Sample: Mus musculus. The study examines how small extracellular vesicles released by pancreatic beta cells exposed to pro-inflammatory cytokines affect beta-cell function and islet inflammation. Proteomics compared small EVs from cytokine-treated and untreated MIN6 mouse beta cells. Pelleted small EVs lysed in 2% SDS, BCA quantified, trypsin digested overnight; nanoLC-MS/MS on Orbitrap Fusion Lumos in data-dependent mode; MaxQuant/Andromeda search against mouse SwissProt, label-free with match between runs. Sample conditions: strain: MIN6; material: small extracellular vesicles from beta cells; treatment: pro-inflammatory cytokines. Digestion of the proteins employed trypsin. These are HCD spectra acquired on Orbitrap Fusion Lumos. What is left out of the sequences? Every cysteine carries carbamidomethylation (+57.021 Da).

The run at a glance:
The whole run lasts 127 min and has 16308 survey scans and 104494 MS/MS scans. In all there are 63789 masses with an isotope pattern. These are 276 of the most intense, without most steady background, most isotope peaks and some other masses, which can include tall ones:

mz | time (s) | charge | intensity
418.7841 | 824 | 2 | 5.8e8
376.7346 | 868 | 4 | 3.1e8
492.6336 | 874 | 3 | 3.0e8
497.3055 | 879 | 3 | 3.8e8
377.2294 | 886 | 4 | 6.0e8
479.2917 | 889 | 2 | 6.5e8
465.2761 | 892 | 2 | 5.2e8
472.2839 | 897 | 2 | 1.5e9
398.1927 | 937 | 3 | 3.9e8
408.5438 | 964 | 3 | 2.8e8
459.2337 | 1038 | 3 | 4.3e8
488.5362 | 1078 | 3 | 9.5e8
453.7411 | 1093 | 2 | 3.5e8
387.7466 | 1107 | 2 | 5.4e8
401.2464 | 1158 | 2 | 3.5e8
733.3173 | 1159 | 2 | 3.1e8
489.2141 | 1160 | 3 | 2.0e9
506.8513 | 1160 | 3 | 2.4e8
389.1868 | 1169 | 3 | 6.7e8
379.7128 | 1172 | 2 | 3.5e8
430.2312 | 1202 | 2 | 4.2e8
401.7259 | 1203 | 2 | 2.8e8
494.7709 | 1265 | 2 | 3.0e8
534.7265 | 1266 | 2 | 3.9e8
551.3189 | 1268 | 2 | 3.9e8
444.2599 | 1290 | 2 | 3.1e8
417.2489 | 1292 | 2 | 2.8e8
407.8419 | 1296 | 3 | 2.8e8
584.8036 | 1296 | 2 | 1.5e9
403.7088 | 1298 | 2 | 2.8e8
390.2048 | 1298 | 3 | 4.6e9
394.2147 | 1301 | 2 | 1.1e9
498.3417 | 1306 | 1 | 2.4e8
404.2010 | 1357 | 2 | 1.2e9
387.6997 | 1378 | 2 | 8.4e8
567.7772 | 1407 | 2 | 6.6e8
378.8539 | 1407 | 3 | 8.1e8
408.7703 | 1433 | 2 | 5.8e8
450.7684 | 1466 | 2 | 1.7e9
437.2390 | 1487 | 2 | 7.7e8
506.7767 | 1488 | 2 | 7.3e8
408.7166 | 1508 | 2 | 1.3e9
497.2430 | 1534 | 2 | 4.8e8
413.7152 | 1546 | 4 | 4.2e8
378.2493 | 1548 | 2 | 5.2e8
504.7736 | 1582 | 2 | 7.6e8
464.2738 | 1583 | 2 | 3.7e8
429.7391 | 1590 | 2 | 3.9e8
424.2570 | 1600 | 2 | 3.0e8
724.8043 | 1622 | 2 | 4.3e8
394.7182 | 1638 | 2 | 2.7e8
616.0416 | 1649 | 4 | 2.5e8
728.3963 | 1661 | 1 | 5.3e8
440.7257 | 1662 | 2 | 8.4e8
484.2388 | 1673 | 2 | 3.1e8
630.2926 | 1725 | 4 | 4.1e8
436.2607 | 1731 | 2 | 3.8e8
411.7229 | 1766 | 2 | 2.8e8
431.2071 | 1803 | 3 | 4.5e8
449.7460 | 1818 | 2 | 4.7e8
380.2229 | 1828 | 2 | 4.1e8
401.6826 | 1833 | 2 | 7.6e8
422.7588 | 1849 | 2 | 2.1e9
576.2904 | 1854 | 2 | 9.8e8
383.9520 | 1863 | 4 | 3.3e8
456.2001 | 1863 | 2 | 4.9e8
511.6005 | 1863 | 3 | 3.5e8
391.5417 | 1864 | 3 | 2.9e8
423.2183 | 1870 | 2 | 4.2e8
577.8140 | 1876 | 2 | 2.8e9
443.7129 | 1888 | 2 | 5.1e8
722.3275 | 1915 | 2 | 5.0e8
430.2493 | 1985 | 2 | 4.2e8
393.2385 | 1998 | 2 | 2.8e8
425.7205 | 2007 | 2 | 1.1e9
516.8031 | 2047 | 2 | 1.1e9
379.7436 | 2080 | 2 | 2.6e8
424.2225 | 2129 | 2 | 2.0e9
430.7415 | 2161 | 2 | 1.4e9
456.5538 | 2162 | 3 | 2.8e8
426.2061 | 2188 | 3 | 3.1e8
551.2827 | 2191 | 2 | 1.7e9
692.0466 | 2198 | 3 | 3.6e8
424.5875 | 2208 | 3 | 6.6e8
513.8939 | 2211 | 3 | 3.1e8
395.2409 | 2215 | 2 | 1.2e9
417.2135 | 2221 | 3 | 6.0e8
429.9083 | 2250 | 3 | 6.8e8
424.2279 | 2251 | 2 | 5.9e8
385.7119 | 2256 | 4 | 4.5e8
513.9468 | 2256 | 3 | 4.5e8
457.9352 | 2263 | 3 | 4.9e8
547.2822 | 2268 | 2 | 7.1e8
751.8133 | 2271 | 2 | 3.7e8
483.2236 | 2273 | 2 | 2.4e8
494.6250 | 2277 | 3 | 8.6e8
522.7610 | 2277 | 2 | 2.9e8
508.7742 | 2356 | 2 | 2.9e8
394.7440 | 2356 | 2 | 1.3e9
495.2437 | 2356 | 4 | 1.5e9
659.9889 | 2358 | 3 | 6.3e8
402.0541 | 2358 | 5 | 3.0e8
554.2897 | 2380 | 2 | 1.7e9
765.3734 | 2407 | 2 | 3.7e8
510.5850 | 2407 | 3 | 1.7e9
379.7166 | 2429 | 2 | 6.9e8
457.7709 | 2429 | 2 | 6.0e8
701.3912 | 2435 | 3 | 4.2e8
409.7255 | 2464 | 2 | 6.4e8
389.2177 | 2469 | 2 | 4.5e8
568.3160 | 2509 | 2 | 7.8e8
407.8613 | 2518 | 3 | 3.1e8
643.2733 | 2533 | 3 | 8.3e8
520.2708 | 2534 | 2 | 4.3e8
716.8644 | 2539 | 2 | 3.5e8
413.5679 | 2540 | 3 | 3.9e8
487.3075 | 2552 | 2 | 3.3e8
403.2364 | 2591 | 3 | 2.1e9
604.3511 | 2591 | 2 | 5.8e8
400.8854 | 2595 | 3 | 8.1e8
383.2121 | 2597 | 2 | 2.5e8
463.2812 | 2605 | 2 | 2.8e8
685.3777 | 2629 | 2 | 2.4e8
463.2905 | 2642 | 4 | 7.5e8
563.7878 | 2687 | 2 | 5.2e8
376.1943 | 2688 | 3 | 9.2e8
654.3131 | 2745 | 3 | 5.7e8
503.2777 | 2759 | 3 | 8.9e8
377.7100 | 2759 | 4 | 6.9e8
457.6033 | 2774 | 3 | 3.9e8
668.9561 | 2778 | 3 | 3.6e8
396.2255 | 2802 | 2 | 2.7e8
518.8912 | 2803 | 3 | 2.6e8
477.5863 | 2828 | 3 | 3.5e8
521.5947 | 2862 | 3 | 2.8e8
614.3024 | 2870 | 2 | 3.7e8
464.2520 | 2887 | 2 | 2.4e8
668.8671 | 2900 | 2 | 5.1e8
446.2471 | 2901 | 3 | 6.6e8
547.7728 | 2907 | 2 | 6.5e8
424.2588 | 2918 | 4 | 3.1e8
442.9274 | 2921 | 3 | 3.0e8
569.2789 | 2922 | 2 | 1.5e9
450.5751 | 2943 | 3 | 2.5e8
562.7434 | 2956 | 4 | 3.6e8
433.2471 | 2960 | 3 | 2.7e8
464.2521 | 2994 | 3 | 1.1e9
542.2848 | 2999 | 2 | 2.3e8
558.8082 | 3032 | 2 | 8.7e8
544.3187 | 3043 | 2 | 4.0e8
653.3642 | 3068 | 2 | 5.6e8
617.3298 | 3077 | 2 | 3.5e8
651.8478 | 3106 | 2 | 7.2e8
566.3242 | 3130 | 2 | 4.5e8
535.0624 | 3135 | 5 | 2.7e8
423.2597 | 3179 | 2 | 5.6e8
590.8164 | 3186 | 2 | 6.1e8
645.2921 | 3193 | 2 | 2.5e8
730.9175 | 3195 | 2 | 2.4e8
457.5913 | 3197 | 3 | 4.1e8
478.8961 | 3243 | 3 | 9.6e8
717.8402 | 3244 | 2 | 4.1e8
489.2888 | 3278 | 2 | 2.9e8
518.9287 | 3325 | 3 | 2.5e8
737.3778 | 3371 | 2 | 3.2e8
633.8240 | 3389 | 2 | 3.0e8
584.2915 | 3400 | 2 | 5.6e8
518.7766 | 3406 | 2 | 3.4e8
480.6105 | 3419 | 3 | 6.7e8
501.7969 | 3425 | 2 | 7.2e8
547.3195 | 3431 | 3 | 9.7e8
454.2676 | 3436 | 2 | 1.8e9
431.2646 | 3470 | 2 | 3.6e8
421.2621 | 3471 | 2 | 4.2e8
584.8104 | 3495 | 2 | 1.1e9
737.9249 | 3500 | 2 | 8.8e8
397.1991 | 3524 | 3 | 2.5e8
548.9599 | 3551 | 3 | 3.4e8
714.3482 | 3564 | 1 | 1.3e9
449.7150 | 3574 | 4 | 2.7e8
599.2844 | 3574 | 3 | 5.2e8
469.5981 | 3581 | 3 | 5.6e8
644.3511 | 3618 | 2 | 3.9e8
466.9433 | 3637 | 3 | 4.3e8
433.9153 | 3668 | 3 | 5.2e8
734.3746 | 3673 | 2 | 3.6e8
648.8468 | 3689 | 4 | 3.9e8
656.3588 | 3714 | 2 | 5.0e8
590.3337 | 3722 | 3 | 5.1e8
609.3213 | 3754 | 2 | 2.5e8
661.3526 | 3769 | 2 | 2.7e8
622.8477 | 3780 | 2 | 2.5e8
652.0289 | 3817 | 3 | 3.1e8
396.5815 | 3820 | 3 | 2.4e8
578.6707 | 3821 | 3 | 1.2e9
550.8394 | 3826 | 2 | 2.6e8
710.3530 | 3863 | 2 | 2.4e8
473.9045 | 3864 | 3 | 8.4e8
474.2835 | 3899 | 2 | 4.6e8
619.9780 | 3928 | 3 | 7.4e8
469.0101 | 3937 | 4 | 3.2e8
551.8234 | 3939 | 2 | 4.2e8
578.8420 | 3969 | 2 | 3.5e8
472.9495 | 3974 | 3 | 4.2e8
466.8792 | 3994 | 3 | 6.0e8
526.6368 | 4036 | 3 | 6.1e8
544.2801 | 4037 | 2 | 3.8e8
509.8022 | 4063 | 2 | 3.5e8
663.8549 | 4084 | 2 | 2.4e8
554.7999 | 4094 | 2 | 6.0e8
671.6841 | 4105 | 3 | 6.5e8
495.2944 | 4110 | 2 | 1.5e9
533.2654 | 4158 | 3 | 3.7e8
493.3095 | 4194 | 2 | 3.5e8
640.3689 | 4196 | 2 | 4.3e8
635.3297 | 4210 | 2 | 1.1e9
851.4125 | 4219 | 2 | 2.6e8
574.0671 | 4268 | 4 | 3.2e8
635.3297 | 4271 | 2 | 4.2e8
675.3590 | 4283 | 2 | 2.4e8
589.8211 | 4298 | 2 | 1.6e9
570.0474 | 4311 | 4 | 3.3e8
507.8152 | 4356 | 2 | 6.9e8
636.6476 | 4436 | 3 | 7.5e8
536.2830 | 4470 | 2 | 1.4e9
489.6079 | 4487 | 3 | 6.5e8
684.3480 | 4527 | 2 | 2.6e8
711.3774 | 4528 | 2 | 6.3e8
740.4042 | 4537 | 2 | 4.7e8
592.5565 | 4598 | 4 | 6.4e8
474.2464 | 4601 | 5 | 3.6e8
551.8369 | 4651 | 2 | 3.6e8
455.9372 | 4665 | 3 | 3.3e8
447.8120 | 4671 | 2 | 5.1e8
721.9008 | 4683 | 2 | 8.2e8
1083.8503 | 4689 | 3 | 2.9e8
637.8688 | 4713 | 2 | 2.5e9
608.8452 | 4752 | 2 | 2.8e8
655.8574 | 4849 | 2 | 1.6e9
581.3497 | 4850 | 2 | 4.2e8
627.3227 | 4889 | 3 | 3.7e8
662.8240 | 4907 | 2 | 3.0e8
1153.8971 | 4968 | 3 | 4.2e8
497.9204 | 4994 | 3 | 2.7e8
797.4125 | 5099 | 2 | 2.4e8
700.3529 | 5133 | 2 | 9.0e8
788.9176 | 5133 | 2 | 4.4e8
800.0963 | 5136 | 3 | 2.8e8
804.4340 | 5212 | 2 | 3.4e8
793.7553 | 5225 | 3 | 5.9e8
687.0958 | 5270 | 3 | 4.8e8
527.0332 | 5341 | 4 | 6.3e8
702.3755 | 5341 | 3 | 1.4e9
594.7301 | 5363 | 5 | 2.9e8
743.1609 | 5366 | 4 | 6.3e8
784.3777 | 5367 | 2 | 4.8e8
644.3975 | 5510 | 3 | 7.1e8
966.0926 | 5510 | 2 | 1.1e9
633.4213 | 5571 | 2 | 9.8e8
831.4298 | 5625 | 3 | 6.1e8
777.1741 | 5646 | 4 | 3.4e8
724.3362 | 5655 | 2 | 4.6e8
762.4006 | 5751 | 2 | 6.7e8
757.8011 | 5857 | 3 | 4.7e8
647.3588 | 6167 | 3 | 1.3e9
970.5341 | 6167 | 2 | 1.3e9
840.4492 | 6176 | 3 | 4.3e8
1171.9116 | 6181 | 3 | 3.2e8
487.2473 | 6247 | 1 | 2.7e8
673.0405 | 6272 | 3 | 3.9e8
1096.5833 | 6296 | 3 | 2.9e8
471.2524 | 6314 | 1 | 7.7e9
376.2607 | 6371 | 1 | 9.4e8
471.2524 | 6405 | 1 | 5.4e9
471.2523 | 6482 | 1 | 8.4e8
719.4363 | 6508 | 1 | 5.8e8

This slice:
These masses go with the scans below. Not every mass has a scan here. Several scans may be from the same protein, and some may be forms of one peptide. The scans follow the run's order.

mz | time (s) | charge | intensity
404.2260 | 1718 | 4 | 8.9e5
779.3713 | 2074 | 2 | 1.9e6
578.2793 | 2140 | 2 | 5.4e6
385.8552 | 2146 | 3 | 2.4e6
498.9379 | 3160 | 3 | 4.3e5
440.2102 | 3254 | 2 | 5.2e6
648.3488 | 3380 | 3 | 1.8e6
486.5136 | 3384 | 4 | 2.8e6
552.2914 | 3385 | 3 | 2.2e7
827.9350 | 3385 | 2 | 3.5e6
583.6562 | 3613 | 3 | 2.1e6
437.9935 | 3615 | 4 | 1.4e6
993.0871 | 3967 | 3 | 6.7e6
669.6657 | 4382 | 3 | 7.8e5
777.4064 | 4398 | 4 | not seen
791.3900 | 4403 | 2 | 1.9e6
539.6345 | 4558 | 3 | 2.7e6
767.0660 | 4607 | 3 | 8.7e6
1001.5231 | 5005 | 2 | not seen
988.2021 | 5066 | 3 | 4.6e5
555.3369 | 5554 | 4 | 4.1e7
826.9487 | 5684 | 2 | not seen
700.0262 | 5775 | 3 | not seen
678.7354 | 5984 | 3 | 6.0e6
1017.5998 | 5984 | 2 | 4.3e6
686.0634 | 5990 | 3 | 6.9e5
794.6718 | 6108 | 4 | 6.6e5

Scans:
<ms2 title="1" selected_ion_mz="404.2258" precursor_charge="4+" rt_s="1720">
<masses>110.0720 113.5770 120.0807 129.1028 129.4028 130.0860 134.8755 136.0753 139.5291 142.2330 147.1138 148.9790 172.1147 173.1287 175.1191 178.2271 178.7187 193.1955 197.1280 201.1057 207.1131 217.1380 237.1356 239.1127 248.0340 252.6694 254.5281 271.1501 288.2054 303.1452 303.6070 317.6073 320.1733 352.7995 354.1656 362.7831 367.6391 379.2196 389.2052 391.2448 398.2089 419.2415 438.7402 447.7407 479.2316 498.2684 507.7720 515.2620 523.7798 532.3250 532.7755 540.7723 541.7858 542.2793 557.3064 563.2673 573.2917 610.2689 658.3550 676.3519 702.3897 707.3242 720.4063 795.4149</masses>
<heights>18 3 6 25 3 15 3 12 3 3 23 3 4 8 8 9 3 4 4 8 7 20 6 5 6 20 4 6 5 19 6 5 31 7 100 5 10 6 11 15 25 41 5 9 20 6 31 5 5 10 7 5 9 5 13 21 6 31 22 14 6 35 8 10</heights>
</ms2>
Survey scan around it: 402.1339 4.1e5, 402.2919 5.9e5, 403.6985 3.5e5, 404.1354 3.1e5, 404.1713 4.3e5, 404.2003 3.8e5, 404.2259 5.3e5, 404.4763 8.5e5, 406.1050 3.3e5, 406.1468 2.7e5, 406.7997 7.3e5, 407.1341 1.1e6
Fragment assignments:
147.1138,y1 +K
557.3064,y5
658.3550,y6 +T
795.4149,y7 +H
398.2089,y7++
447.7407,y8++ +V
498.2684,y9++ +T
541.7858,y10++ +S
320.1733,b2 +YR
419.2415,b3 +V
532.3250,b4 +L
720.4063,b6 +ST
129.1028,y1-H2O
130.0860,y1-NH3
389.2052,y7-H2O++
438.7402,y8-H2O++
532.7755,y10-H2O++
303.1452,b2-NH3
702.3897,b6-H2O
391.2448,a3
237.1356,internal VH
239.1127,internal HT
110.0720,immonium H
136.0753,immonium Y
Suggested sequence: YRVLSTVHTHSSVK
How sure: confident, 99%
From: Aminoacyl tRNA synthase complex-interacting multifunctional protein 2 (Aimp2, Q8R010)

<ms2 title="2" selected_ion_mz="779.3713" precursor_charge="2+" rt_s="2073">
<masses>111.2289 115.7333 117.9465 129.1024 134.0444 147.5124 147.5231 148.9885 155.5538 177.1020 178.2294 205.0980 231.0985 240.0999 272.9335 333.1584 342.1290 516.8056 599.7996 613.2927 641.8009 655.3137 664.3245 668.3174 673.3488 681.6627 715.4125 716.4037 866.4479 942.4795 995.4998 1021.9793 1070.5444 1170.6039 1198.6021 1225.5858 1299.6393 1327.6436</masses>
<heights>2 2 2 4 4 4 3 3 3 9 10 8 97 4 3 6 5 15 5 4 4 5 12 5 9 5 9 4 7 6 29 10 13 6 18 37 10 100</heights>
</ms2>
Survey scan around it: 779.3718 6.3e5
Fragment assignments:
134.0444,y1 +D
231.0985,y2 +P
1225.5858,y11
613.2927,y11++
205.0980,b2 +GF
333.1584,b3 +Q
673.3488,b6 +PSR
942.4795,b9 +PTA
1070.5444,b10 +Q
1198.6021,b11 +Q
599.7996,b11++
1327.6436,b12 +E
664.3245,b12++
342.1290,y3-H2O
668.3174,y12-H2O++
655.3137,b12-H2O++
177.1020,a2
1170.6039,a11
Suggested sequence: GFQPSRPTAQQEPD
How sure: confident, 99%
From: Coatomer subunit beta' (Copb2, O55029)

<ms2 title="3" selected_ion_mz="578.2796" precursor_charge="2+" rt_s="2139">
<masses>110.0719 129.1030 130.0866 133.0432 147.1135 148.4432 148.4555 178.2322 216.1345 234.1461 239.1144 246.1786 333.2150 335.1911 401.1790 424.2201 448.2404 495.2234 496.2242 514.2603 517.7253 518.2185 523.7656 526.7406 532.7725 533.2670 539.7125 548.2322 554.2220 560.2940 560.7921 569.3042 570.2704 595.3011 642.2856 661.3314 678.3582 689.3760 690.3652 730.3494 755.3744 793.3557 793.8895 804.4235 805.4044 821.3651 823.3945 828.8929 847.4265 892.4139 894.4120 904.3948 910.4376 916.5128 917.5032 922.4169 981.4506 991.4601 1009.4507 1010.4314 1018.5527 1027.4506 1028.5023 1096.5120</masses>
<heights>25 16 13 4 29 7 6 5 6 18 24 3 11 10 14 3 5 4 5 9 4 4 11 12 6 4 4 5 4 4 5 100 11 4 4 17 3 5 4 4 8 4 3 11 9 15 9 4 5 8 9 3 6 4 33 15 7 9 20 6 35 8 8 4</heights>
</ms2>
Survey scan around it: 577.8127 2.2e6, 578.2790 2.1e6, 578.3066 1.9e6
Fragment assignments:
147.1135,y1 +K
234.1461,y2 +S
335.1911,y3 +T
495.2234,y4 +C
642.2856,y5 +F
755.3744,y6 +I
401.1790,b3 +RED
514.2603,b4 +I
661.3314,b5 +F
821.3651,b6 +C
922.4169,b7 +T
1009.4507,b8 +S
129.1030,y1-H2O
130.0866,y1-NH3
216.1345,y2-H2O
239.1144,y4-H2O++
981.4506,y8-H2O
904.3948,b7-H2O
496.2242,b8-H2O++
894.4120,a7
133.0432,immonium C(cam)
Suggested sequence: REDIFCTSK
How sure: confident, 99%

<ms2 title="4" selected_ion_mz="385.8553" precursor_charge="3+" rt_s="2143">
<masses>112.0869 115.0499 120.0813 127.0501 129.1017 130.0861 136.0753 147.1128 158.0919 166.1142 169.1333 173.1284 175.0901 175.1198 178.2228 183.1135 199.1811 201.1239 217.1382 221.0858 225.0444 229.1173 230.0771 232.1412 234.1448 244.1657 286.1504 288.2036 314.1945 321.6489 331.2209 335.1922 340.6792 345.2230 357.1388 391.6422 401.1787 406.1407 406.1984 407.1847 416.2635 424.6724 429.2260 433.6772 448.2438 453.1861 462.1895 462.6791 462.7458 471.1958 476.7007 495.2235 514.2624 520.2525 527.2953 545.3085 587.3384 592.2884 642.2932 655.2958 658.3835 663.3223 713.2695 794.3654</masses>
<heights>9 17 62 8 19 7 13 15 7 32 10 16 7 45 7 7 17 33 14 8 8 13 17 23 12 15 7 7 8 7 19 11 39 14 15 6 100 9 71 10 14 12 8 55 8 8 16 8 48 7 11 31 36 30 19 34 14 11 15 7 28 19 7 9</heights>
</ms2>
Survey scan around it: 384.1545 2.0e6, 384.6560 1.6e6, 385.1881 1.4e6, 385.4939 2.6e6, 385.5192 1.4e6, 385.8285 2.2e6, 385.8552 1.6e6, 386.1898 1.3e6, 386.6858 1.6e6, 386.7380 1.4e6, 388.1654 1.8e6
The same neutral mass as scan 3, in a different charge state and at about the same time. Shared peaks include scan 3's b3, b4, y1, y2, y3, y4 and y5.
Fragment assignments:
147.1128,y1 +K
234.1448,y2 +S
335.1922,y3 +T
495.2235,y4 +C
642.2932,y5 +F
321.6489,y5++
286.1504,b2 +RE
401.1787,b3 +D
514.2624,b4 +I
129.1017,y1-H2O
130.0861,y1-NH3
112.0869,immonium R-NH3
120.0813,immonium F
Suggested sequence: REDIFCTSK
How sure: confident, 99%

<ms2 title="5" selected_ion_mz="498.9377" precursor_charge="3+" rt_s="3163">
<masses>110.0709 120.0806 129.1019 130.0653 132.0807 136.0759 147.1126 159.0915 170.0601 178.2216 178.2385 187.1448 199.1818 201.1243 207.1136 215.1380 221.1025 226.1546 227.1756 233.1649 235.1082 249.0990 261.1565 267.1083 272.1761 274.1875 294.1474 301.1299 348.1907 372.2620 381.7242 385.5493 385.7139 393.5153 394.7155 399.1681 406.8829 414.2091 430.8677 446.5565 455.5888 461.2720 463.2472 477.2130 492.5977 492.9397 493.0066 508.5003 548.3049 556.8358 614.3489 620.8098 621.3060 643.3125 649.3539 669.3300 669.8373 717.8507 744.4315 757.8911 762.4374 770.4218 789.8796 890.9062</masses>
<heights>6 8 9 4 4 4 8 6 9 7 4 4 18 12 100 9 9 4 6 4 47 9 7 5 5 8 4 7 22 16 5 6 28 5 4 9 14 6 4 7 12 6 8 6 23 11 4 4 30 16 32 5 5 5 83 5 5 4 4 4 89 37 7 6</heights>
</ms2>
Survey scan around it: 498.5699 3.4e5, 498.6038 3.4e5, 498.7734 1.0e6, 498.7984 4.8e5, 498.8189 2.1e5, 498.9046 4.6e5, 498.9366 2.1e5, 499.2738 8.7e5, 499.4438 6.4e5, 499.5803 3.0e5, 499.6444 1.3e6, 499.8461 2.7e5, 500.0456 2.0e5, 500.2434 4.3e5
Fragment assignments:
274.1875,y2 +VR
556.8358,y9++
614.3489,y10++ +D
455.5888,y11+++ +H
267.1083,b2 +EH
249.0990,b2-H2O
477.2130,b4-H2O
492.5977,p-H2O+++
110.0709,immonium H
Suggested sequence: EHDLVLPMREVR picked at isotope +1
How sure: doubtful, 30%
From: Fatty acid synthase (Fasn, P19096), if the peptide is right

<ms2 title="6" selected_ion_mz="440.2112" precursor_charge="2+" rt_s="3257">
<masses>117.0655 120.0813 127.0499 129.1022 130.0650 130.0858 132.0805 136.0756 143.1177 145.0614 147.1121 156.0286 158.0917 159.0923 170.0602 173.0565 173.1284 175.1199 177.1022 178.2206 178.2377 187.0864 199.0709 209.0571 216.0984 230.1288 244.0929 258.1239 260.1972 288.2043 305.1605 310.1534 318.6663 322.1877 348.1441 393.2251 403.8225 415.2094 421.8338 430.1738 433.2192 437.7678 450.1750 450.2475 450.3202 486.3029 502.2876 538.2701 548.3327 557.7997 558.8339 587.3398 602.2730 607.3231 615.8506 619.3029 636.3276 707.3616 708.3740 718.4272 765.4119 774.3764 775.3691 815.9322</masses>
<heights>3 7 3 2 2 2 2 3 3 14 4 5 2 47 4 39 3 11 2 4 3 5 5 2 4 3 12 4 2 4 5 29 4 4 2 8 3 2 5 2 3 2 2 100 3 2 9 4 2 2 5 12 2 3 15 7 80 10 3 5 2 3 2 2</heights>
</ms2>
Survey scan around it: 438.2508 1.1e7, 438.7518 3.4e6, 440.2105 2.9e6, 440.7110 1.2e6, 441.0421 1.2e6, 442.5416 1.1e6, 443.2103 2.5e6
Fragment assignments:
175.1199,y1 +R
322.1877,y2 +F
393.2251,y3 +A
450.2475,y4 +G
636.3276,y5 +W
318.6663,y5++
707.3616,y6 +A
173.0565,b2 +DG
244.0929,b3 +A
430.1738,b4 +W
158.0917,y1-NH3
305.1605,y2-NH3
433.2192,y4-NH3
619.3029,y5-NH3
310.1534,y5-NH3++
145.0614,a2
216.0984,a3
230.1288,internal AW-CO
258.1239,internal AW
120.0813,immonium F
159.0923,immonium W
Suggested sequence: DGAWGAFR
How sure: confident, 99%
From: Fatty acid synthase (Fasn, P19096)

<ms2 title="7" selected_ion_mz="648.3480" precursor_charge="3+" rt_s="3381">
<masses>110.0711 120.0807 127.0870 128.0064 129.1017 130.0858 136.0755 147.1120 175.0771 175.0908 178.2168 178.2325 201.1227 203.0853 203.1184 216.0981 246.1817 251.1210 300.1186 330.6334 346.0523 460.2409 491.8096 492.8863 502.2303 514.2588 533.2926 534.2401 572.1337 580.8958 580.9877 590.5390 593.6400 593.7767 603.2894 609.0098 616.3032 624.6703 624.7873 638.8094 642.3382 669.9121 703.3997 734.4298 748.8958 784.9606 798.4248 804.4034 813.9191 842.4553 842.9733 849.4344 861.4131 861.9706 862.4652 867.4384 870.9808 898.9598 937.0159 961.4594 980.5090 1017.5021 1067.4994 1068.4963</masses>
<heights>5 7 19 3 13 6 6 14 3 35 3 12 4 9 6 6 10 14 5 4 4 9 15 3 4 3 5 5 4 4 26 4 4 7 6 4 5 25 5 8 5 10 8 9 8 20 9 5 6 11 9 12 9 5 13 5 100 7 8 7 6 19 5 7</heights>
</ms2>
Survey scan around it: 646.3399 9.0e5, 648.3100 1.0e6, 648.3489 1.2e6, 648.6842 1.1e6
Fragment assignments:
147.1120,y1 +K
246.1817,y2 +V
491.8096,y9++
669.9121,y12++ +IKD
734.4298,y13++ +E
784.9606,y14++ +T
842.4553,y15++ +D
870.9808,y16++ +G
580.9877,y16+++
624.6703,y17+++ +M
203.0853,b2 +AM
813.9191,b15++
849.4344,b16++ +A
898.9598,b17++ +V
129.1017,y1-H2O
130.0858,y1-NH3
861.9706,y16-H2O++
862.4652,y16-NH3++
175.0908,a2
642.3382,p-H2O+++
Suggested sequence: AMGDTEIKDGERLPLAVK
How sure: confident, 99%
From: Coatomer subunit beta' (Copb2, O55029)

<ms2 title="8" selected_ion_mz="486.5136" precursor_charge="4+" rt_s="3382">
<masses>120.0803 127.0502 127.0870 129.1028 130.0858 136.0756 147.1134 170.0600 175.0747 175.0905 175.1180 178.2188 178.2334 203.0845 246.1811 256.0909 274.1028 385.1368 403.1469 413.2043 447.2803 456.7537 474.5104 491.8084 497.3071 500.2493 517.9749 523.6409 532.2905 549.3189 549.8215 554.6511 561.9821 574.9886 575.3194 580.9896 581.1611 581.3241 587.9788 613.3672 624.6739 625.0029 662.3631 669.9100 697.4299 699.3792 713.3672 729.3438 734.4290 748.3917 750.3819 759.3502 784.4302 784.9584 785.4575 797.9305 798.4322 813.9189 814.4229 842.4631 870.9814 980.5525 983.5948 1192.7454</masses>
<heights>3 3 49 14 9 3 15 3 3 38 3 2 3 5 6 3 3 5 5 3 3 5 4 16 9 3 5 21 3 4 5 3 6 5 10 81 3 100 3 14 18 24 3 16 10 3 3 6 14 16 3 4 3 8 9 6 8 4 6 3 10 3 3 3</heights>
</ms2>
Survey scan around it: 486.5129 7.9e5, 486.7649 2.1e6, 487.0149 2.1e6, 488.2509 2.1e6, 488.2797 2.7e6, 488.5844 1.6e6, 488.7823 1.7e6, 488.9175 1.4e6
The same neutral mass as scan 7, at another charge and at about the same time. The peaks in common include that scan's y9++, y12++, y13++, y14++, y15++, y16++, y16+++ and y17+++.
Fragment assignments:
147.1134,y1 +K
246.1811,y2 +V
491.8084,y9++
549.3189,y10++ +D
613.3672,y11++ +K
669.9100,y12++ +I
734.4290,y13++ +E
784.9584,y14++ +T
523.6409,y14+++
842.4631,y15++ +D
561.9821,y15+++
870.9814,y16++ +G
580.9896,y16+++
624.6739,y17+++ +M
203.0845,b2 +AM
813.9189,b15++
129.1028,y1-H2O
130.0858,y1-NH3
175.0905,a2
274.1028,internal GDT
403.1469,internal GDTE
549.8215,y10++ M+1
581.3241,y16+++ M+1
625.0029,y17+++ M+1
785.4575,y14++ M+1
814.4229,b15++ M+1
Suggested sequence: AMGDTEIKDGERLPLAVK
How sure: confident, 99%
From: Coatomer subunit beta' (Copb2, O55029)

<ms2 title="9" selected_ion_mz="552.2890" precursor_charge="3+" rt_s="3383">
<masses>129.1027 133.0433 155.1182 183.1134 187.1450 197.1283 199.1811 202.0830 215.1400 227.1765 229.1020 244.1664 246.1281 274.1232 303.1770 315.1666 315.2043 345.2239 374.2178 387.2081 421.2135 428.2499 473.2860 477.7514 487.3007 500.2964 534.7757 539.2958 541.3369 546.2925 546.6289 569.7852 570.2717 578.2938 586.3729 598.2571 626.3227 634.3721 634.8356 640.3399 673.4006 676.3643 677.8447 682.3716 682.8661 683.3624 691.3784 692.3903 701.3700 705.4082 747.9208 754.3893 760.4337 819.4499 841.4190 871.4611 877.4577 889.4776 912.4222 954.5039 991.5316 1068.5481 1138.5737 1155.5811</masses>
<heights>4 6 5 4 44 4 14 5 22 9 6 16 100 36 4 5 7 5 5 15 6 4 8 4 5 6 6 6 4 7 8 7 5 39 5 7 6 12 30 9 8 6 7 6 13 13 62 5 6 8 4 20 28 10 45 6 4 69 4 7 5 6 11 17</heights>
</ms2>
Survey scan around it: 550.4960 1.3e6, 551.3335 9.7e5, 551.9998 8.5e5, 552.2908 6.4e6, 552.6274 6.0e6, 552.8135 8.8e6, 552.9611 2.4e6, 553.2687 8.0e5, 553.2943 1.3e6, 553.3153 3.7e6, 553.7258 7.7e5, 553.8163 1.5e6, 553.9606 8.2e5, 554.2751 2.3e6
Fragment assignments:
244.1664,y2 +PK
315.2043,y3 +A
539.2958,y5 +SH
640.3399,y6 +T
754.3893,y7 +N
841.4190,y8 +S
421.2135,y8++
954.5039,y9 +L
477.7514,y9++
1068.5481,y10 +N
534.7757,y10++
1155.5811,y11 +S
578.2938,y11++
634.8356,y12++ +L
691.3784,y13++ +L
747.9208,y14++ +I
274.1232,b2 +CI
387.2081,b3 +L
500.2964,b4 +L
701.3700,b6 +SN
129.1027,y1-H2O
569.7852,y11-NH3++
626.3227,y12-NH3++
682.3716,y13-H2O++
682.8661,y13-NH3++
683.3624,b6-H2O
133.0433,a1
246.1281,a2
546.2925,p-H2O+++
199.1811,internal IL-CO
202.0830,internal SN
227.1765,internal IL
315.1666,internal LSN
428.2499,internal LLSN
546.6289,p-H2O+++ M+1
Suggested sequence: CILLSNLSNTSHAPK
How sure: fairly confident, 90%
From: Fatty acid synthase (Fasn, P19096)
Probable co-eluting peptide: LTANAFLAQR/2 at m/z 552.81, with b2 215.1400, y2 303.1770, y3 374.2178, y4 487.3007, y5 634.3721, y6 705.4082, y7 819.4499, y9 991.5316

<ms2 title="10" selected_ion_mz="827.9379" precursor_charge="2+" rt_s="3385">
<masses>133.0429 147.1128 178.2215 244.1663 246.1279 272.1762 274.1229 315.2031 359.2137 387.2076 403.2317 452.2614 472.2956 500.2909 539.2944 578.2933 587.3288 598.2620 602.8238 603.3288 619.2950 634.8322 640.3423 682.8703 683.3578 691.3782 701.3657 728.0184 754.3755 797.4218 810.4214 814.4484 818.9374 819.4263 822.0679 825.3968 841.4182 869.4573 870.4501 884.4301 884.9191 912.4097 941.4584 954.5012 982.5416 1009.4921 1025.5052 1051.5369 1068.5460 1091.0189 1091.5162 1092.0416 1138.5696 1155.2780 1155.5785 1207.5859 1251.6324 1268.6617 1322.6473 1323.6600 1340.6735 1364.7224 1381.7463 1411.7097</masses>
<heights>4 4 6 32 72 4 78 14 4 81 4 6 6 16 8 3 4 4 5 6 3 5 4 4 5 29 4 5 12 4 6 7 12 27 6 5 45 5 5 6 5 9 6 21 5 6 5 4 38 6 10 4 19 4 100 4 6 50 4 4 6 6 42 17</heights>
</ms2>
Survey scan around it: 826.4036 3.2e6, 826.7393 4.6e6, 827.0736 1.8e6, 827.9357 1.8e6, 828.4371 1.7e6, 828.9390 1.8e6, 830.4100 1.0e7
Same neutral mass as scan 9, in a different charge state and at about the same time. Shared peaks include that scan's y6, y8, y9, y10, y11, y11++, y12++ and y13++.
Fragment assignments:
147.1128,y1 +K
244.1663,y2 +P
315.2031,y3 +A
452.2614,y4 +H
539.2944,y5 +S
640.3423,y6 +T
841.4182,y8 +SN
954.5012,y9 +L
1068.5460,y10 +N
1155.5785,y11 +S
578.2933,y11++
1268.6617,y12 +L
634.8322,y12++
1381.7463,y13 +L
691.3782,y13++
274.1229,b2 +CI
387.2076,b3 +L
500.2909,b4 +L
587.3288,b5 +S
701.3657,b6 +N
814.4484,b7 +L
1340.6735,b12
1411.7097,b13 +A
1251.6324,y12-NH3
1364.7224,y13-NH3
682.8703,y13-NH3++
683.3578,b6-H2O
797.4218,b7-NH3
1322.6473,b12-H2O
133.0429,a1
246.1279,a2
359.2137,a3
472.2956,a4
819.4263,p-NH3++
1323.6600,b12-H2O M+1
Suggested sequence: CILLSNLSNTSHAPK
How sure: confident, 99%
From: Fatty acid synthase (Fasn, P19096)

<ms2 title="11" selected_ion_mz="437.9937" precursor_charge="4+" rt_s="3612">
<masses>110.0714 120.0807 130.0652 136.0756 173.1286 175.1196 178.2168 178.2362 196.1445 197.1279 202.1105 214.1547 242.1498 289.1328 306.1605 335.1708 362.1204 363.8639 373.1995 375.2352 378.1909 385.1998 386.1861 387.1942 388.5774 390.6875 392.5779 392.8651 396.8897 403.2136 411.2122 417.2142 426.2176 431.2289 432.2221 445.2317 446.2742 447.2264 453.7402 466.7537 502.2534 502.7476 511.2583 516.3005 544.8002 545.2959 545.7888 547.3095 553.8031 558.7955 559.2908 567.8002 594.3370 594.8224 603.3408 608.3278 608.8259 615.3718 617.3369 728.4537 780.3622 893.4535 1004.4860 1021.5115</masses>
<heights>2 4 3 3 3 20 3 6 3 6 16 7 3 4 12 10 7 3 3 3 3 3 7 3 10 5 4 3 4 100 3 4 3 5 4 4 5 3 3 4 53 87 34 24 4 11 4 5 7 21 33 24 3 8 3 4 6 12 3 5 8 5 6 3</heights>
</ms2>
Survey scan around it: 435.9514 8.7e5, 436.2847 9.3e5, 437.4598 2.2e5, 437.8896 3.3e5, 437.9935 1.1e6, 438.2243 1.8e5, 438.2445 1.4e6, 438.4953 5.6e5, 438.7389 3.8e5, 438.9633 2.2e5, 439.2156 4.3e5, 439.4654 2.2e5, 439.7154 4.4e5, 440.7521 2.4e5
Fragment assignments:
175.1196,y1 +R
306.1605,y2 +M
403.2136,y3 +P
202.1105,y3++
516.3005,y4 +L
615.3718,y5 +V
728.4537,y6 +L
242.1498,b2 +QI
453.7402,b7++
1021.5115,b8 +D
511.2583,b8++
567.8002,b9++ +L
617.3369,b10++ +V
289.1328,y2-NH3
386.1861,y3-NH3
445.2317,b7-NH3++
1004.4860,b8-NH3
502.2534,b8-H2O++
502.7476,b8-NH3++
558.7955,b9-H2O++
559.2908,b9-NH3++
608.3278,b10-H2O++
608.8259,b10-NH3++
214.1547,a2
110.0714,immonium H
Suggested sequence: QILEREHDLVLPMR
How sure: confident, 99%
From: Fatty acid synthase (Fasn, P19096)

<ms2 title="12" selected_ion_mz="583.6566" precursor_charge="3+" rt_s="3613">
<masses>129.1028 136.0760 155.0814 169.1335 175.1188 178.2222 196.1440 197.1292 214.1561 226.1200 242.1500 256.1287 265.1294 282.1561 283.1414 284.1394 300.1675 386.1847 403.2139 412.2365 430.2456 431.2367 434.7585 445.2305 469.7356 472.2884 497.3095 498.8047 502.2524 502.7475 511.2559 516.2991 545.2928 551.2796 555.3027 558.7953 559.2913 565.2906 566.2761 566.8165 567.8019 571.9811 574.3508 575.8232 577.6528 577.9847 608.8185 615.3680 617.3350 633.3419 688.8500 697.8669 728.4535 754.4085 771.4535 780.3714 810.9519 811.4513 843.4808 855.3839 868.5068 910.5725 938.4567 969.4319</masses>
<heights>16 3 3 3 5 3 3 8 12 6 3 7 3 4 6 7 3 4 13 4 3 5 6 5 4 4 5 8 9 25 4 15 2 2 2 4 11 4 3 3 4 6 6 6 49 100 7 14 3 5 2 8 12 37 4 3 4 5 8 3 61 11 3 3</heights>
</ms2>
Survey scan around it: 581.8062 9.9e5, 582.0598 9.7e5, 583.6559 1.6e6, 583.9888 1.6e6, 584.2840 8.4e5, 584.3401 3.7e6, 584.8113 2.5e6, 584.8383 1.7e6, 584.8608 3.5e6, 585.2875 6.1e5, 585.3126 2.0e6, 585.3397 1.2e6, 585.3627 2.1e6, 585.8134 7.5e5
Same neutral mass as scan 11, in a different charge state and at about the same time. Shared peaks include that scan's b8++, b9++, b10++, y1, y3, y4, y5 and y6.
Fragment assignments:
175.1188,y1 +R
403.2139,y3 +PM
516.2991,y4 +L
615.3680,y5 +V
728.4535,y6 +L
843.4808,y7 +D
633.3419,y10++ +REH
697.8669,y11++ +E
754.4085,y12++ +L
810.9519,y13++ +I
242.1500,b2 +QI
511.2559,b8++
567.8019,b9++ +L
617.3350,b10++ +V
386.1847,y3-NH3
445.2305,b7-NH3++
502.2524,b8-H2O++
502.7475,b8-NH3++
558.7953,b9-H2O++
559.2913,b9-NH3++
608.8185,b10-NH3++
214.1561,a2
577.6528,p-H2O+++
577.9847,p-NH3+++
811.4513,y13++ M+1
Suggested sequence: QILEREHDLVLPMR
How sure: confident, 99%
From: Fatty acid synthase (Fasn, P19096)

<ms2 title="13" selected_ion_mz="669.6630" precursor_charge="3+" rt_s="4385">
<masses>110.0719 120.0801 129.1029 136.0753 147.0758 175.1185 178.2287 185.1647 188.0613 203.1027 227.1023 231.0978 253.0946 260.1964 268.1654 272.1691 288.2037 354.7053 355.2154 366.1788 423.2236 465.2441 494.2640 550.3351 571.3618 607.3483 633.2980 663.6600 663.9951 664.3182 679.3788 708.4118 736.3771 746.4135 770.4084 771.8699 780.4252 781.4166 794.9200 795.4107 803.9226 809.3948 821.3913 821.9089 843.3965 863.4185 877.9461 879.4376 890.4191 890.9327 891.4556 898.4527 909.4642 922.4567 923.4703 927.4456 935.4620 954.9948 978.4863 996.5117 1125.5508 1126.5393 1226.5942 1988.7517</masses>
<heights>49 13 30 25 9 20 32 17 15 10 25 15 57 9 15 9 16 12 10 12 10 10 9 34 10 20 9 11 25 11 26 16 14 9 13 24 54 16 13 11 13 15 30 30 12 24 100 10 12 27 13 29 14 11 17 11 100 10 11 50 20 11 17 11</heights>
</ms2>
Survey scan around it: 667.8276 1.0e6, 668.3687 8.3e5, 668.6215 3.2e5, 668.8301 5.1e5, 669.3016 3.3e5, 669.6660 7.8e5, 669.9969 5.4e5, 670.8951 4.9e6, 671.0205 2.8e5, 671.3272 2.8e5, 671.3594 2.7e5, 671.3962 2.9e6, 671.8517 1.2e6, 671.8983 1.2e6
Fragment assignments:
175.1185,y1 +R
771.8699,y13++
821.3913,y14++ +V
877.9461,y15++ +L
935.4620,y16++ +D
253.0946,b2 +HD
366.1788,b3 +L
465.2441,b4 +V
809.3948,b7 +MNV
843.3965,b15++
663.6600,p-H2O+++
663.9951,p-NH3+++
110.0719,immonium H
120.0801,immonium F
136.0753,immonium Y
Suggested sequence: HDLVMNVYRDGAWGAFR
How sure: fairly confident, 90%
From: Fatty acid synthase (Fasn, P19096)

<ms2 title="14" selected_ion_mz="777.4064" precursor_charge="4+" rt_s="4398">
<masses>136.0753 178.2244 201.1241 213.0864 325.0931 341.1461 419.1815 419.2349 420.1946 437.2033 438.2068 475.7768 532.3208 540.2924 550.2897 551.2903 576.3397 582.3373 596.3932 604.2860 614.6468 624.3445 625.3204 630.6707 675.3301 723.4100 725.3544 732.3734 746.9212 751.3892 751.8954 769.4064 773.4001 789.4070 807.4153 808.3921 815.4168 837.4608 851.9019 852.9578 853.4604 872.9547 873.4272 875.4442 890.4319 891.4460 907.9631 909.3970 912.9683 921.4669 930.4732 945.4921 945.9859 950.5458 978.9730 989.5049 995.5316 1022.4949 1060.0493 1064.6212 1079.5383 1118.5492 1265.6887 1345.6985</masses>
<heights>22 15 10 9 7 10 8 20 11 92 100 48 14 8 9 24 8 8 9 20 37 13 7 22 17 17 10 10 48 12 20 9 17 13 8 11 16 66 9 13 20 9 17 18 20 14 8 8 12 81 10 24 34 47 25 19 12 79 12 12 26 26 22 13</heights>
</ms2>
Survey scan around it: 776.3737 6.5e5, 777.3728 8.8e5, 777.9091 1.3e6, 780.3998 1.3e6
Fragment assignments:
1345.6985,y12
751.3892,y14++ +GV
815.4168,y15++ +Q
921.4669,y17++ +PD
614.6468,y17+++
978.9730,y18++ +D
1022.4949,y19++ +S
624.3445,b5
723.4100,b6 +V
837.4608,b7 +N
419.2349,b7++
950.5458,b8 +L
475.7768,b8++
532.3208,b9++ +L
1265.6887,b11 +SD
945.9859,b17++
995.5316,b18++ +V
550.2897,y10-H2O++
872.9547,b16-NH3++
201.1241,internal LS
213.0864,internal DP
341.1461,internal PDQ
751.8954,y14++ M+1
Suggested sequence: RPQELVNLLSDPDQGVEVTGHFETAKAR
How sure: fairly confident, 90%

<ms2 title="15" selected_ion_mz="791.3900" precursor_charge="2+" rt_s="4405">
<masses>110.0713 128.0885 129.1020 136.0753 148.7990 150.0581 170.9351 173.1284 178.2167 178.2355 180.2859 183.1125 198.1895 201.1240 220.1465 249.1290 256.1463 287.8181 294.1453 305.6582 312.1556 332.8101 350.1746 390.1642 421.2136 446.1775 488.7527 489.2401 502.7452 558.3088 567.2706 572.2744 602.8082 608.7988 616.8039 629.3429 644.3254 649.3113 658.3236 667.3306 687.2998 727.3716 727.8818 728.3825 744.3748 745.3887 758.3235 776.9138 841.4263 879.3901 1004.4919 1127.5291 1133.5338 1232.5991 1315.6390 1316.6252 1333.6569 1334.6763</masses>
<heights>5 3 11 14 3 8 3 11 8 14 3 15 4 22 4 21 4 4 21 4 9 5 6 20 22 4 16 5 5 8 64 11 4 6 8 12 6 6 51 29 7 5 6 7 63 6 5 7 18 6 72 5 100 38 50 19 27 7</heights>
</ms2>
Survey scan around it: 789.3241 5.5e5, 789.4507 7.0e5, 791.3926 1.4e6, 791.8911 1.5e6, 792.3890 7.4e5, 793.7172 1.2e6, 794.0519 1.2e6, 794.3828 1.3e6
Fragment assignments:
150.0581,y1 +M
249.1290,y2 +V
350.1746,y3 +T
558.3088,b5
629.3429,b6 +A
744.3748,b7 +D
841.4263,b8 +P
421.2136,b8++
1004.4919,b9 +Y
502.7452,b9++
1133.5338,b10 +E
567.2706,b10++
1232.5991,b11 +V
616.8039,b11++
1333.6569,b12 +T
667.3306,b12++
1315.6390,b12-H2O
1316.6252,b12-NH3
658.3236,b12-H2O++
173.1284,internal VT-CO
183.1125,internal VT-H2O
201.1240,internal VT
390.1642,internal PYE
136.0753,immonium Y
Suggested sequence: KGICVADPYEVTVM
How sure: confident, 99%

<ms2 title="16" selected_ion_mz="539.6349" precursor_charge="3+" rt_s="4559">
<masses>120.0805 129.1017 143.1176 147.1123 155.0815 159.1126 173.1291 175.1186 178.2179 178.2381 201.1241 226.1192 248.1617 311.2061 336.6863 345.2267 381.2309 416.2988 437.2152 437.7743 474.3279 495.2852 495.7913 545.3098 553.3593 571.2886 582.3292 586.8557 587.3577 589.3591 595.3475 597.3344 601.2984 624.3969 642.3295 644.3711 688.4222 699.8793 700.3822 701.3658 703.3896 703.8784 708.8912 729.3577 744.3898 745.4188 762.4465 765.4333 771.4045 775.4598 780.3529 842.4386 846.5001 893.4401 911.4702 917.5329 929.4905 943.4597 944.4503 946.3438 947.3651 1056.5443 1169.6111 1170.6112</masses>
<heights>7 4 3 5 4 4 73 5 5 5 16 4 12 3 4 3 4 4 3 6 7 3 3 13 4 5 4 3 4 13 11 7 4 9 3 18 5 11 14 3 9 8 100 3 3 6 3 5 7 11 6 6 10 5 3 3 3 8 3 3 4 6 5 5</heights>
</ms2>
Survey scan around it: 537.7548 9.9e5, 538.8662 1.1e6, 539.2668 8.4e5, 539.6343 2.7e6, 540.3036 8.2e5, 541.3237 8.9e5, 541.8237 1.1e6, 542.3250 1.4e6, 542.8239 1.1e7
Fragment assignments:
147.1123,y1 +K
248.1617,y2 +T
474.3279,y4 +LI
589.3591,y5 +D
688.4222,y6 +V
775.4598,y7 +S
846.5001,y8 +A
917.5329,y9 +A
586.8557,y11++ +RV
644.3711,y12++ +D
708.8912,y13++ +E
765.4333,y14++ +L
201.1241,b2 +SL
601.2984,b5 +EDR
771.4045,b7 +VA
842.4386,b8 +A
129.1017,y1-H2O
699.8793,y13-H2O++
700.3822,y13-NH3++
911.4702,b9-H2O
173.1291,a2
587.3577,y11++ M+1
Suggested sequence: SLEDRVAASVDLITK
How sure: confident, 99%
From: Fatty acid synthase (Fasn, P19096)

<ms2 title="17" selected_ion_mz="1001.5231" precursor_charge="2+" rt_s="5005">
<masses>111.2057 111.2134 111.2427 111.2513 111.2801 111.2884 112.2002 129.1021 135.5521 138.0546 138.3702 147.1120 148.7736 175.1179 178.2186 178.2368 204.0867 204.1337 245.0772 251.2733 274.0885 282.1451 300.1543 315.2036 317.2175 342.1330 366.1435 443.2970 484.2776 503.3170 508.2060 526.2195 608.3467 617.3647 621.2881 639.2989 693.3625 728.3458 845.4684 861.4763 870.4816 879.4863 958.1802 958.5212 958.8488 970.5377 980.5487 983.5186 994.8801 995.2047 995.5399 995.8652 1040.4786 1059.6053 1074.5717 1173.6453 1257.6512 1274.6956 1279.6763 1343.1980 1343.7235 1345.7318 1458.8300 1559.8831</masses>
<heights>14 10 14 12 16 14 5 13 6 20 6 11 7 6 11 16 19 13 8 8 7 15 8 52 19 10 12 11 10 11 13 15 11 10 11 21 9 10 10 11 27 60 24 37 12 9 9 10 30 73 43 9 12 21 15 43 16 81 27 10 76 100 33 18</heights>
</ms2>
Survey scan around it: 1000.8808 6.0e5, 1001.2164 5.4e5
Fragment assignments:
147.1120,y1 +K
204.1337,y2 +G
317.2175,y3 +L
503.3170,y5 +SV
617.3647,y6 +N
845.4684,y8 +DL
1059.6053,y10 +TL
1173.6453,y11 +N
1274.6956,y12 +T
1345.7318,y13 +A
1458.8300,y14 +L
1559.8831,y15 +T
879.4863,y17++ +PT
245.0772,b2 +DE
342.1330,b3 +P
728.3458,b7
129.1021,y1-H2O
1257.6512,y12-NH3
870.4816,y17-H2O++
526.2195,b5-H2O
639.2989,b6-H2O
282.1451,internal PTT-H2O
300.1543,internal PTT
484.2776,internal PTTLA
Suggested sequence: DEPTTLATNTLDLNSVLGK
How sure: confident, 99%
From: Aminoacyl tRNA synthase complex-interacting multifunctional protein 2 (Aimp2, Q8R010)

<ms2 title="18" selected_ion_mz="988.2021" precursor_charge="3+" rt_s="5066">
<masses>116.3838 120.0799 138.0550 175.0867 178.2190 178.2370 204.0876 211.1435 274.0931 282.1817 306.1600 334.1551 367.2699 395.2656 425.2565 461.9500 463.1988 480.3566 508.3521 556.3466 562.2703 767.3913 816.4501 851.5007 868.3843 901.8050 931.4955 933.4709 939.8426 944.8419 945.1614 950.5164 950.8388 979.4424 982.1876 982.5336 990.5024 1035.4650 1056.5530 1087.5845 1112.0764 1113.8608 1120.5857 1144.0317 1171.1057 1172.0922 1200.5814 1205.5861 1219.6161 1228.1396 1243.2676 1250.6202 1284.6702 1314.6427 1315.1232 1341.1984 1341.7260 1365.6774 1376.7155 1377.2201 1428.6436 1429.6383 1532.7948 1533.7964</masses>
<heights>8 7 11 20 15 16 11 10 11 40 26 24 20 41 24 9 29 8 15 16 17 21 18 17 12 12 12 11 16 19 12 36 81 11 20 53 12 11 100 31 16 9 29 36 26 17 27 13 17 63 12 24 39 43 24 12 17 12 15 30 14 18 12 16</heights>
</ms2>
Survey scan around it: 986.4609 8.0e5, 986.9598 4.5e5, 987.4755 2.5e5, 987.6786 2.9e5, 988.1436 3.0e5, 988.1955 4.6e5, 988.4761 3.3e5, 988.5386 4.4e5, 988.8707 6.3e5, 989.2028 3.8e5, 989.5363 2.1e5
Fragment assignments:
556.3466,y5
425.2565,y7++ +RH
1056.5530,y18++
1120.5857,y19++ +Q
1171.1057,y20++ +T
1228.1396,y21++ +N
1284.6702,y22++ +L
1341.1984,y23++ +L
1376.7155,y24++ +A
211.1435,b2 +IP
282.1817,b3 +A
395.2656,b4 +L
508.3521,b5 +L
851.5007,b8 +NTQ
1112.0764,y19-NH3++
1219.6161,y21-NH3++
367.2699,a4
480.3566,a5
982.1876,p-H2O+++
982.5336,p-NH3+++
1377.2201,y24++ M+1
Suggested sequence: IPALLNTQPMLQLEYTATDRHPQALK
How sure: fairly confident, 90%
From: Fatty acid synthase (Fasn, P19096)

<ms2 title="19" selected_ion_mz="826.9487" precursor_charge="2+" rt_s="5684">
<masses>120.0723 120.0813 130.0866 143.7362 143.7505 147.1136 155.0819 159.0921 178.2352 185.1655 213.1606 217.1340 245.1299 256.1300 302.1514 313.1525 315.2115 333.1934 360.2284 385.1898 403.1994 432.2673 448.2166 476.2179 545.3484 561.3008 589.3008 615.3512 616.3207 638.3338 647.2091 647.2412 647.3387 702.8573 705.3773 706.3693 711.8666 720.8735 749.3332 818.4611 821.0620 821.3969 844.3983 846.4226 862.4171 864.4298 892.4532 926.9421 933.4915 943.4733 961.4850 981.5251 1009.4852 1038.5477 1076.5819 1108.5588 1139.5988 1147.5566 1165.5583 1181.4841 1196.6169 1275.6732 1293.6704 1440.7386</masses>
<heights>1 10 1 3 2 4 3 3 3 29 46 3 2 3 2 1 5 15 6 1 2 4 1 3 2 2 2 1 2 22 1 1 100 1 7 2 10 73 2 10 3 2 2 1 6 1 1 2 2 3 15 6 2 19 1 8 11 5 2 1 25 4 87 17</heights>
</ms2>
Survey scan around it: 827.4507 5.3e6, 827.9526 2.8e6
Fragment assignments:
147.1136,y1 +K
333.1934,y2 +W
545.3484,y4 +LV
705.3773,y5 +C
818.4611,y6 +L
981.5251,y7 +Y
1038.5477,y8 +G
1139.5988,y9 +T
1196.6169,y10 +G
1293.6704,y11 +P
647.3387,y11++
1440.7386,y12 +F
720.8735,y12++
213.1606,b2 +VI
360.2284,b3 +F
615.3512,b6 +PGT
1108.5588,b10
130.0866,y1-NH3
561.3008,y9-H2O++
638.3338,y11-H2O++
711.8666,y12-H2O++
185.1655,a2
155.0819,internal PG
217.1340,internal FP-CO
245.1299,internal FP
256.1300,internal PGT
302.1514,internal FPG
313.1525,internal PGTG
403.1994,internal FPGT
476.2179,internal PGTGY
589.3008,internal PGTGYL
120.0813,immonium F
159.0921,immonium W
Suggested sequence: VIFPGTGYLCLVWK
How sure: confident, 99%
From: Fatty acid synthase (Fasn, P19096)

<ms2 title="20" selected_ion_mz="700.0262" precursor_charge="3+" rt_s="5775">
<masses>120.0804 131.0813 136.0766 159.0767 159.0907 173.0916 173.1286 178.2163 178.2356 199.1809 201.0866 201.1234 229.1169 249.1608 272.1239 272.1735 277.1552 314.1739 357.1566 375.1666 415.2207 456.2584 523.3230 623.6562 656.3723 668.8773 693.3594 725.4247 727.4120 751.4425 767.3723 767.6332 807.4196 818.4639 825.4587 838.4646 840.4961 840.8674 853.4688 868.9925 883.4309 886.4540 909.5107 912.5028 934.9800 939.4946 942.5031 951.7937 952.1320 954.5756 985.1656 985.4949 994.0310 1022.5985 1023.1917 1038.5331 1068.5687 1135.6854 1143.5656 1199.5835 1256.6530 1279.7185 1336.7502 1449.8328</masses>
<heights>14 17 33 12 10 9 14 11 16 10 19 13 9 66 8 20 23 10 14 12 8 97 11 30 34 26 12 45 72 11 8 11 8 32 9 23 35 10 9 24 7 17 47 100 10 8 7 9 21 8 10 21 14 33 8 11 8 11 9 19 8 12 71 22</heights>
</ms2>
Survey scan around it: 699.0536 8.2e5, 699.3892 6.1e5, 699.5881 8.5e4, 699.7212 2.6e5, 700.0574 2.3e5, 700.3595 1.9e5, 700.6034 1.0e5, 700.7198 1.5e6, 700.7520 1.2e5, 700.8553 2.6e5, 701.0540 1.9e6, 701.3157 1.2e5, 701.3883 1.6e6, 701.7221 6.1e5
Fragment assignments:
272.1735,y2 +PR
1038.5331,y8
807.4196,y13++
886.4540,y15++ +SA
934.9800,y16++ +P
623.6562,y16+++
229.1169,b2 +LD
201.1234,a2
120.0804,immonium F
159.0907,immonium W
Suggested sequence: LDPSASLDFLWACIHVPR picked at isotope +1
How sure: tentative, 55%
From: Integrator complex subunit 1 (Ints1, Q6P4S8), if the peptide is right

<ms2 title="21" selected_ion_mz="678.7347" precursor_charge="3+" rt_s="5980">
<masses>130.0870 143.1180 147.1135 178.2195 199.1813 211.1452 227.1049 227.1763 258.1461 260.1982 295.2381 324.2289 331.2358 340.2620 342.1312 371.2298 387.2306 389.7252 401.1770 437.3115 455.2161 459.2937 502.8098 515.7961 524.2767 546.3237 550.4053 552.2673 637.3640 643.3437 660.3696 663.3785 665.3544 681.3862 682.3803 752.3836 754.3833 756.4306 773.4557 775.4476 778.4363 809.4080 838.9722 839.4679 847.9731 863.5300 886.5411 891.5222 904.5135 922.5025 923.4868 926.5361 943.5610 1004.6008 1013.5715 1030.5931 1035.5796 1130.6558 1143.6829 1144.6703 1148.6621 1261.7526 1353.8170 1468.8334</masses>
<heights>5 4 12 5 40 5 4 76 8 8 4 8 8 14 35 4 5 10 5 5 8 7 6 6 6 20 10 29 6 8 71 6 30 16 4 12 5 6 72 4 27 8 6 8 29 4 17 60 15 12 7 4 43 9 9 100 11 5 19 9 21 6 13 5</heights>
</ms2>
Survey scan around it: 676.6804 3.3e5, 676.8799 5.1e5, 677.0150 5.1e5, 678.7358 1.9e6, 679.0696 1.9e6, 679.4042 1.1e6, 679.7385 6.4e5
Fragment assignments:
147.1135,y1 +K
260.1982,y2 +L
331.2358,y3 +A
459.2937,y4 +Q
546.3237,y5 +S
660.3696,y6 +N
773.4557,y7 +L
387.2306,y7++
886.5411,y8 +L
943.5610,y9 +G
1030.5931,y10 +S
515.7961,y10++
1143.6829,y11 +I
1353.8170,y13 +PL
1468.8334,y14 +D
847.9731,y16++ +PE
904.5135,y17++ +L
227.1763,b2 +LL
340.2620,b3 +L
437.3115,b4 +P
681.3862,b6 +ED
778.4363,b7 +P
891.5222,b8 +L
1004.6008,b9 +I
1148.6621,b11 +SG
1261.7526,b12 +L
130.0870,y1-NH3
643.3437,y6-NH3
756.4306,y7-NH3
926.5361,y9-NH3
1013.5715,y10-NH3
838.9722,y16-H2O++
839.4679,y16-NH3++
663.3785,b6-H2O
1130.6558,b11-H2O
199.1813,a2
863.5300,a8
211.1452,internal LP
227.1049,internal PE
258.1461,internal ISG
324.2289,internal LLP
342.1312,internal PED
371.2298,internal LISG
401.1770,internal NSQA
455.2161,internal LPED
552.2673,internal PEDPL
665.3544,internal PEDPLI
Suggested sequence: LLLPEDPLISGLLNSQALK
How sure: confident, 99%
From: Fatty acid synthase (Fasn, P19096)

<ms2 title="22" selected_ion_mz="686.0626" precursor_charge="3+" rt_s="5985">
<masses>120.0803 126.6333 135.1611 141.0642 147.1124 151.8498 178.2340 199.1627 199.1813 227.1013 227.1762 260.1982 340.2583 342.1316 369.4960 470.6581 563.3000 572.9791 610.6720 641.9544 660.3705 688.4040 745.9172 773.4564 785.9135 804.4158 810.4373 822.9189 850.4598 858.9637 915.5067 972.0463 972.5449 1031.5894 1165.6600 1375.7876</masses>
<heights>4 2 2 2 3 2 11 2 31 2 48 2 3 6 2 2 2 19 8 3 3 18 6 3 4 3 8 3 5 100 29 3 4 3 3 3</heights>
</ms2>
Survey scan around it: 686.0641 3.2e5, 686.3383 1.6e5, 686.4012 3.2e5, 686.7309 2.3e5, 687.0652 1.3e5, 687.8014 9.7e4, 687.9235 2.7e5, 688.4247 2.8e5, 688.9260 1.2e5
Fragment assignments: no assignments
Suggested sequence: no reliable match

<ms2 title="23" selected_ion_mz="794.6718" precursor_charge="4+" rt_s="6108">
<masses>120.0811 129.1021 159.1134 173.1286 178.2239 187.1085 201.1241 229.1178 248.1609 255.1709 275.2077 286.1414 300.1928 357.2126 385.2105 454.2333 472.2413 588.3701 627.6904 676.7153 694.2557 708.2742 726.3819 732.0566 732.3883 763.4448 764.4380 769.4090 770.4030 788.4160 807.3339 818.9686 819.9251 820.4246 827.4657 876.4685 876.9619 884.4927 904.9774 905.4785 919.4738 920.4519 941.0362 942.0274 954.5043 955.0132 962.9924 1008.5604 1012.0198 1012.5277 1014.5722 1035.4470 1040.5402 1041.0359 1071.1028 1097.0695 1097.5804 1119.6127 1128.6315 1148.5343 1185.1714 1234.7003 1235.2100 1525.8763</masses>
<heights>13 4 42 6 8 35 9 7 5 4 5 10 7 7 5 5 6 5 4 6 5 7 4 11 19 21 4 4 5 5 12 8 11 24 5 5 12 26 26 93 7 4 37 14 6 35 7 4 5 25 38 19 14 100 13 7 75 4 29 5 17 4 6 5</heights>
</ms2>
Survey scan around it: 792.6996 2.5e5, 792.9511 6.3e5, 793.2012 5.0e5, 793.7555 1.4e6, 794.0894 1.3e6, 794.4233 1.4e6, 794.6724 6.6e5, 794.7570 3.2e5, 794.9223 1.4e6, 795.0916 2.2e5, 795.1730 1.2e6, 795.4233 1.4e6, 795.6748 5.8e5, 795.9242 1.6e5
Fragment assignments:
275.2077,y2 +KK
588.3701,y5 +LAE
1008.5604,y9
1525.8763,y14
763.4448,y14++
827.4657,y15++ +Q
884.4927,y16++ +N
941.0362,y17++ +L
627.6904,y17+++
1014.5722,y18++ +F
676.7153,y18+++
1071.1028,y19++ +L
1128.6315,y20++ +D
1185.1714,y21++ +L
1234.7003,y22++ +V
201.1241,b2 +IS
708.2742,b6
807.3339,b7 +V
1035.4470,b9 +LD
1148.5343,b10 +L
129.1021,y1-H2O
818.9686,y15-NH3++
1119.6127,y20-H2O++
173.1286,a2
300.1928,internal VLS
120.0811,immonium F
1235.2100,y22++ M+1
Suggested sequence: ISSCMEVLDLFLNQPHAVLSSFVLAEKK
How sure: fairly confident, 90%
From: Fatty acid synthase (Fasn, P19096)

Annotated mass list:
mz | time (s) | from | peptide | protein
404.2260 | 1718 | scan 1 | YRVLSTVHTHSSVK | Aimp2
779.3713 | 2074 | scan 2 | GFQPSRPTAQQEPD | Copb2
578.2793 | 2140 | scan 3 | REDIFCTSK | -
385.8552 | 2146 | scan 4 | REDIFCTSK | -
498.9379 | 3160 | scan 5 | EHDLVLPMREVR picked at isotope +1 (only a guess) | Fasn, if the peptide is right
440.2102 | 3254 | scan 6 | DGAWGAFR | Fasn
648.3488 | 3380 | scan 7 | AMGDTEIKDGERLPLAVK | Copb2
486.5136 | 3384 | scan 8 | AMGDTEIKDGERLPLAVK | Copb2
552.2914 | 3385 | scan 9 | CILLSNLSNTSHAPK | Fasn
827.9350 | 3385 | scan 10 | CILLSNLSNTSHAPK | Fasn
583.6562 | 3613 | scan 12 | QILEREHDLVLPMR | Fasn
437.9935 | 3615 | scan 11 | QILEREHDLVLPMR | Fasn
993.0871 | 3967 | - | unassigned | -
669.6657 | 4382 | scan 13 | HDLVMNVYRDGAWGAFR | Fasn
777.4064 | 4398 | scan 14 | RPQELVNLLSDPDQGVEVTGHFETAKAR | -
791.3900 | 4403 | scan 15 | KGICVADPYEVTVM | -
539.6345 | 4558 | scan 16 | SLEDRVAASVDLITK | Fasn
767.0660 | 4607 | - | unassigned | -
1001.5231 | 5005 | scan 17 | DEPTTLATNTLDLNSVLGK | Aimp2
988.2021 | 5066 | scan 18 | IPALLNTQPMLQLEYTATDRHPQALK | Fasn
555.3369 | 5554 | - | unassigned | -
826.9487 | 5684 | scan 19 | VIFPGTGYLCLVWK | Fasn
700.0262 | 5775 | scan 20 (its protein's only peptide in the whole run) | LDPSASLDFLWACIHVPR picked at isotope +1 (uncertain) | Ints1, if the peptide is right (rests on one peptide)
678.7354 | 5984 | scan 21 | LLLPEDPLISGLLNSQALK | Fasn
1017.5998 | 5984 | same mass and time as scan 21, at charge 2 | LLLPEDPLISGLLNSQALK | Fasn
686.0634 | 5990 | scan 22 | unassigned | -
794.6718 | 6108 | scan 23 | ISSCMEVLDLFLNQPHAVLSSFVLAEKK | Fasn

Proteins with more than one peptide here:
- Scans 1 and 17: 2 peptides of Aminoacyl tRNA synthase complex-interacting multifunctional protein 2 (Aimp2, Q8R010). These scans cover residues 96-114 and 146-159 of its 320 residues.
- Scans 2, 7 and 8: 2 peptides of Coatomer subunit beta' (Copb2, O55029). These scans cover residues 329-346 and 841-854 of its 905 residues.
- Scans 6, 9, 10, 11, 12, 13, 16, 18, 19, 21 and 23: 9 peptides of Fatty acid synthase (Fasn, P19096). These scans cover residues 884-897, 1202-1220, 1251-1276, 1464-1478, 1492-1508, 2081-2108, 2158-2171 and 2385-2399 of its 2504 residues. Scan 5 may belong here too.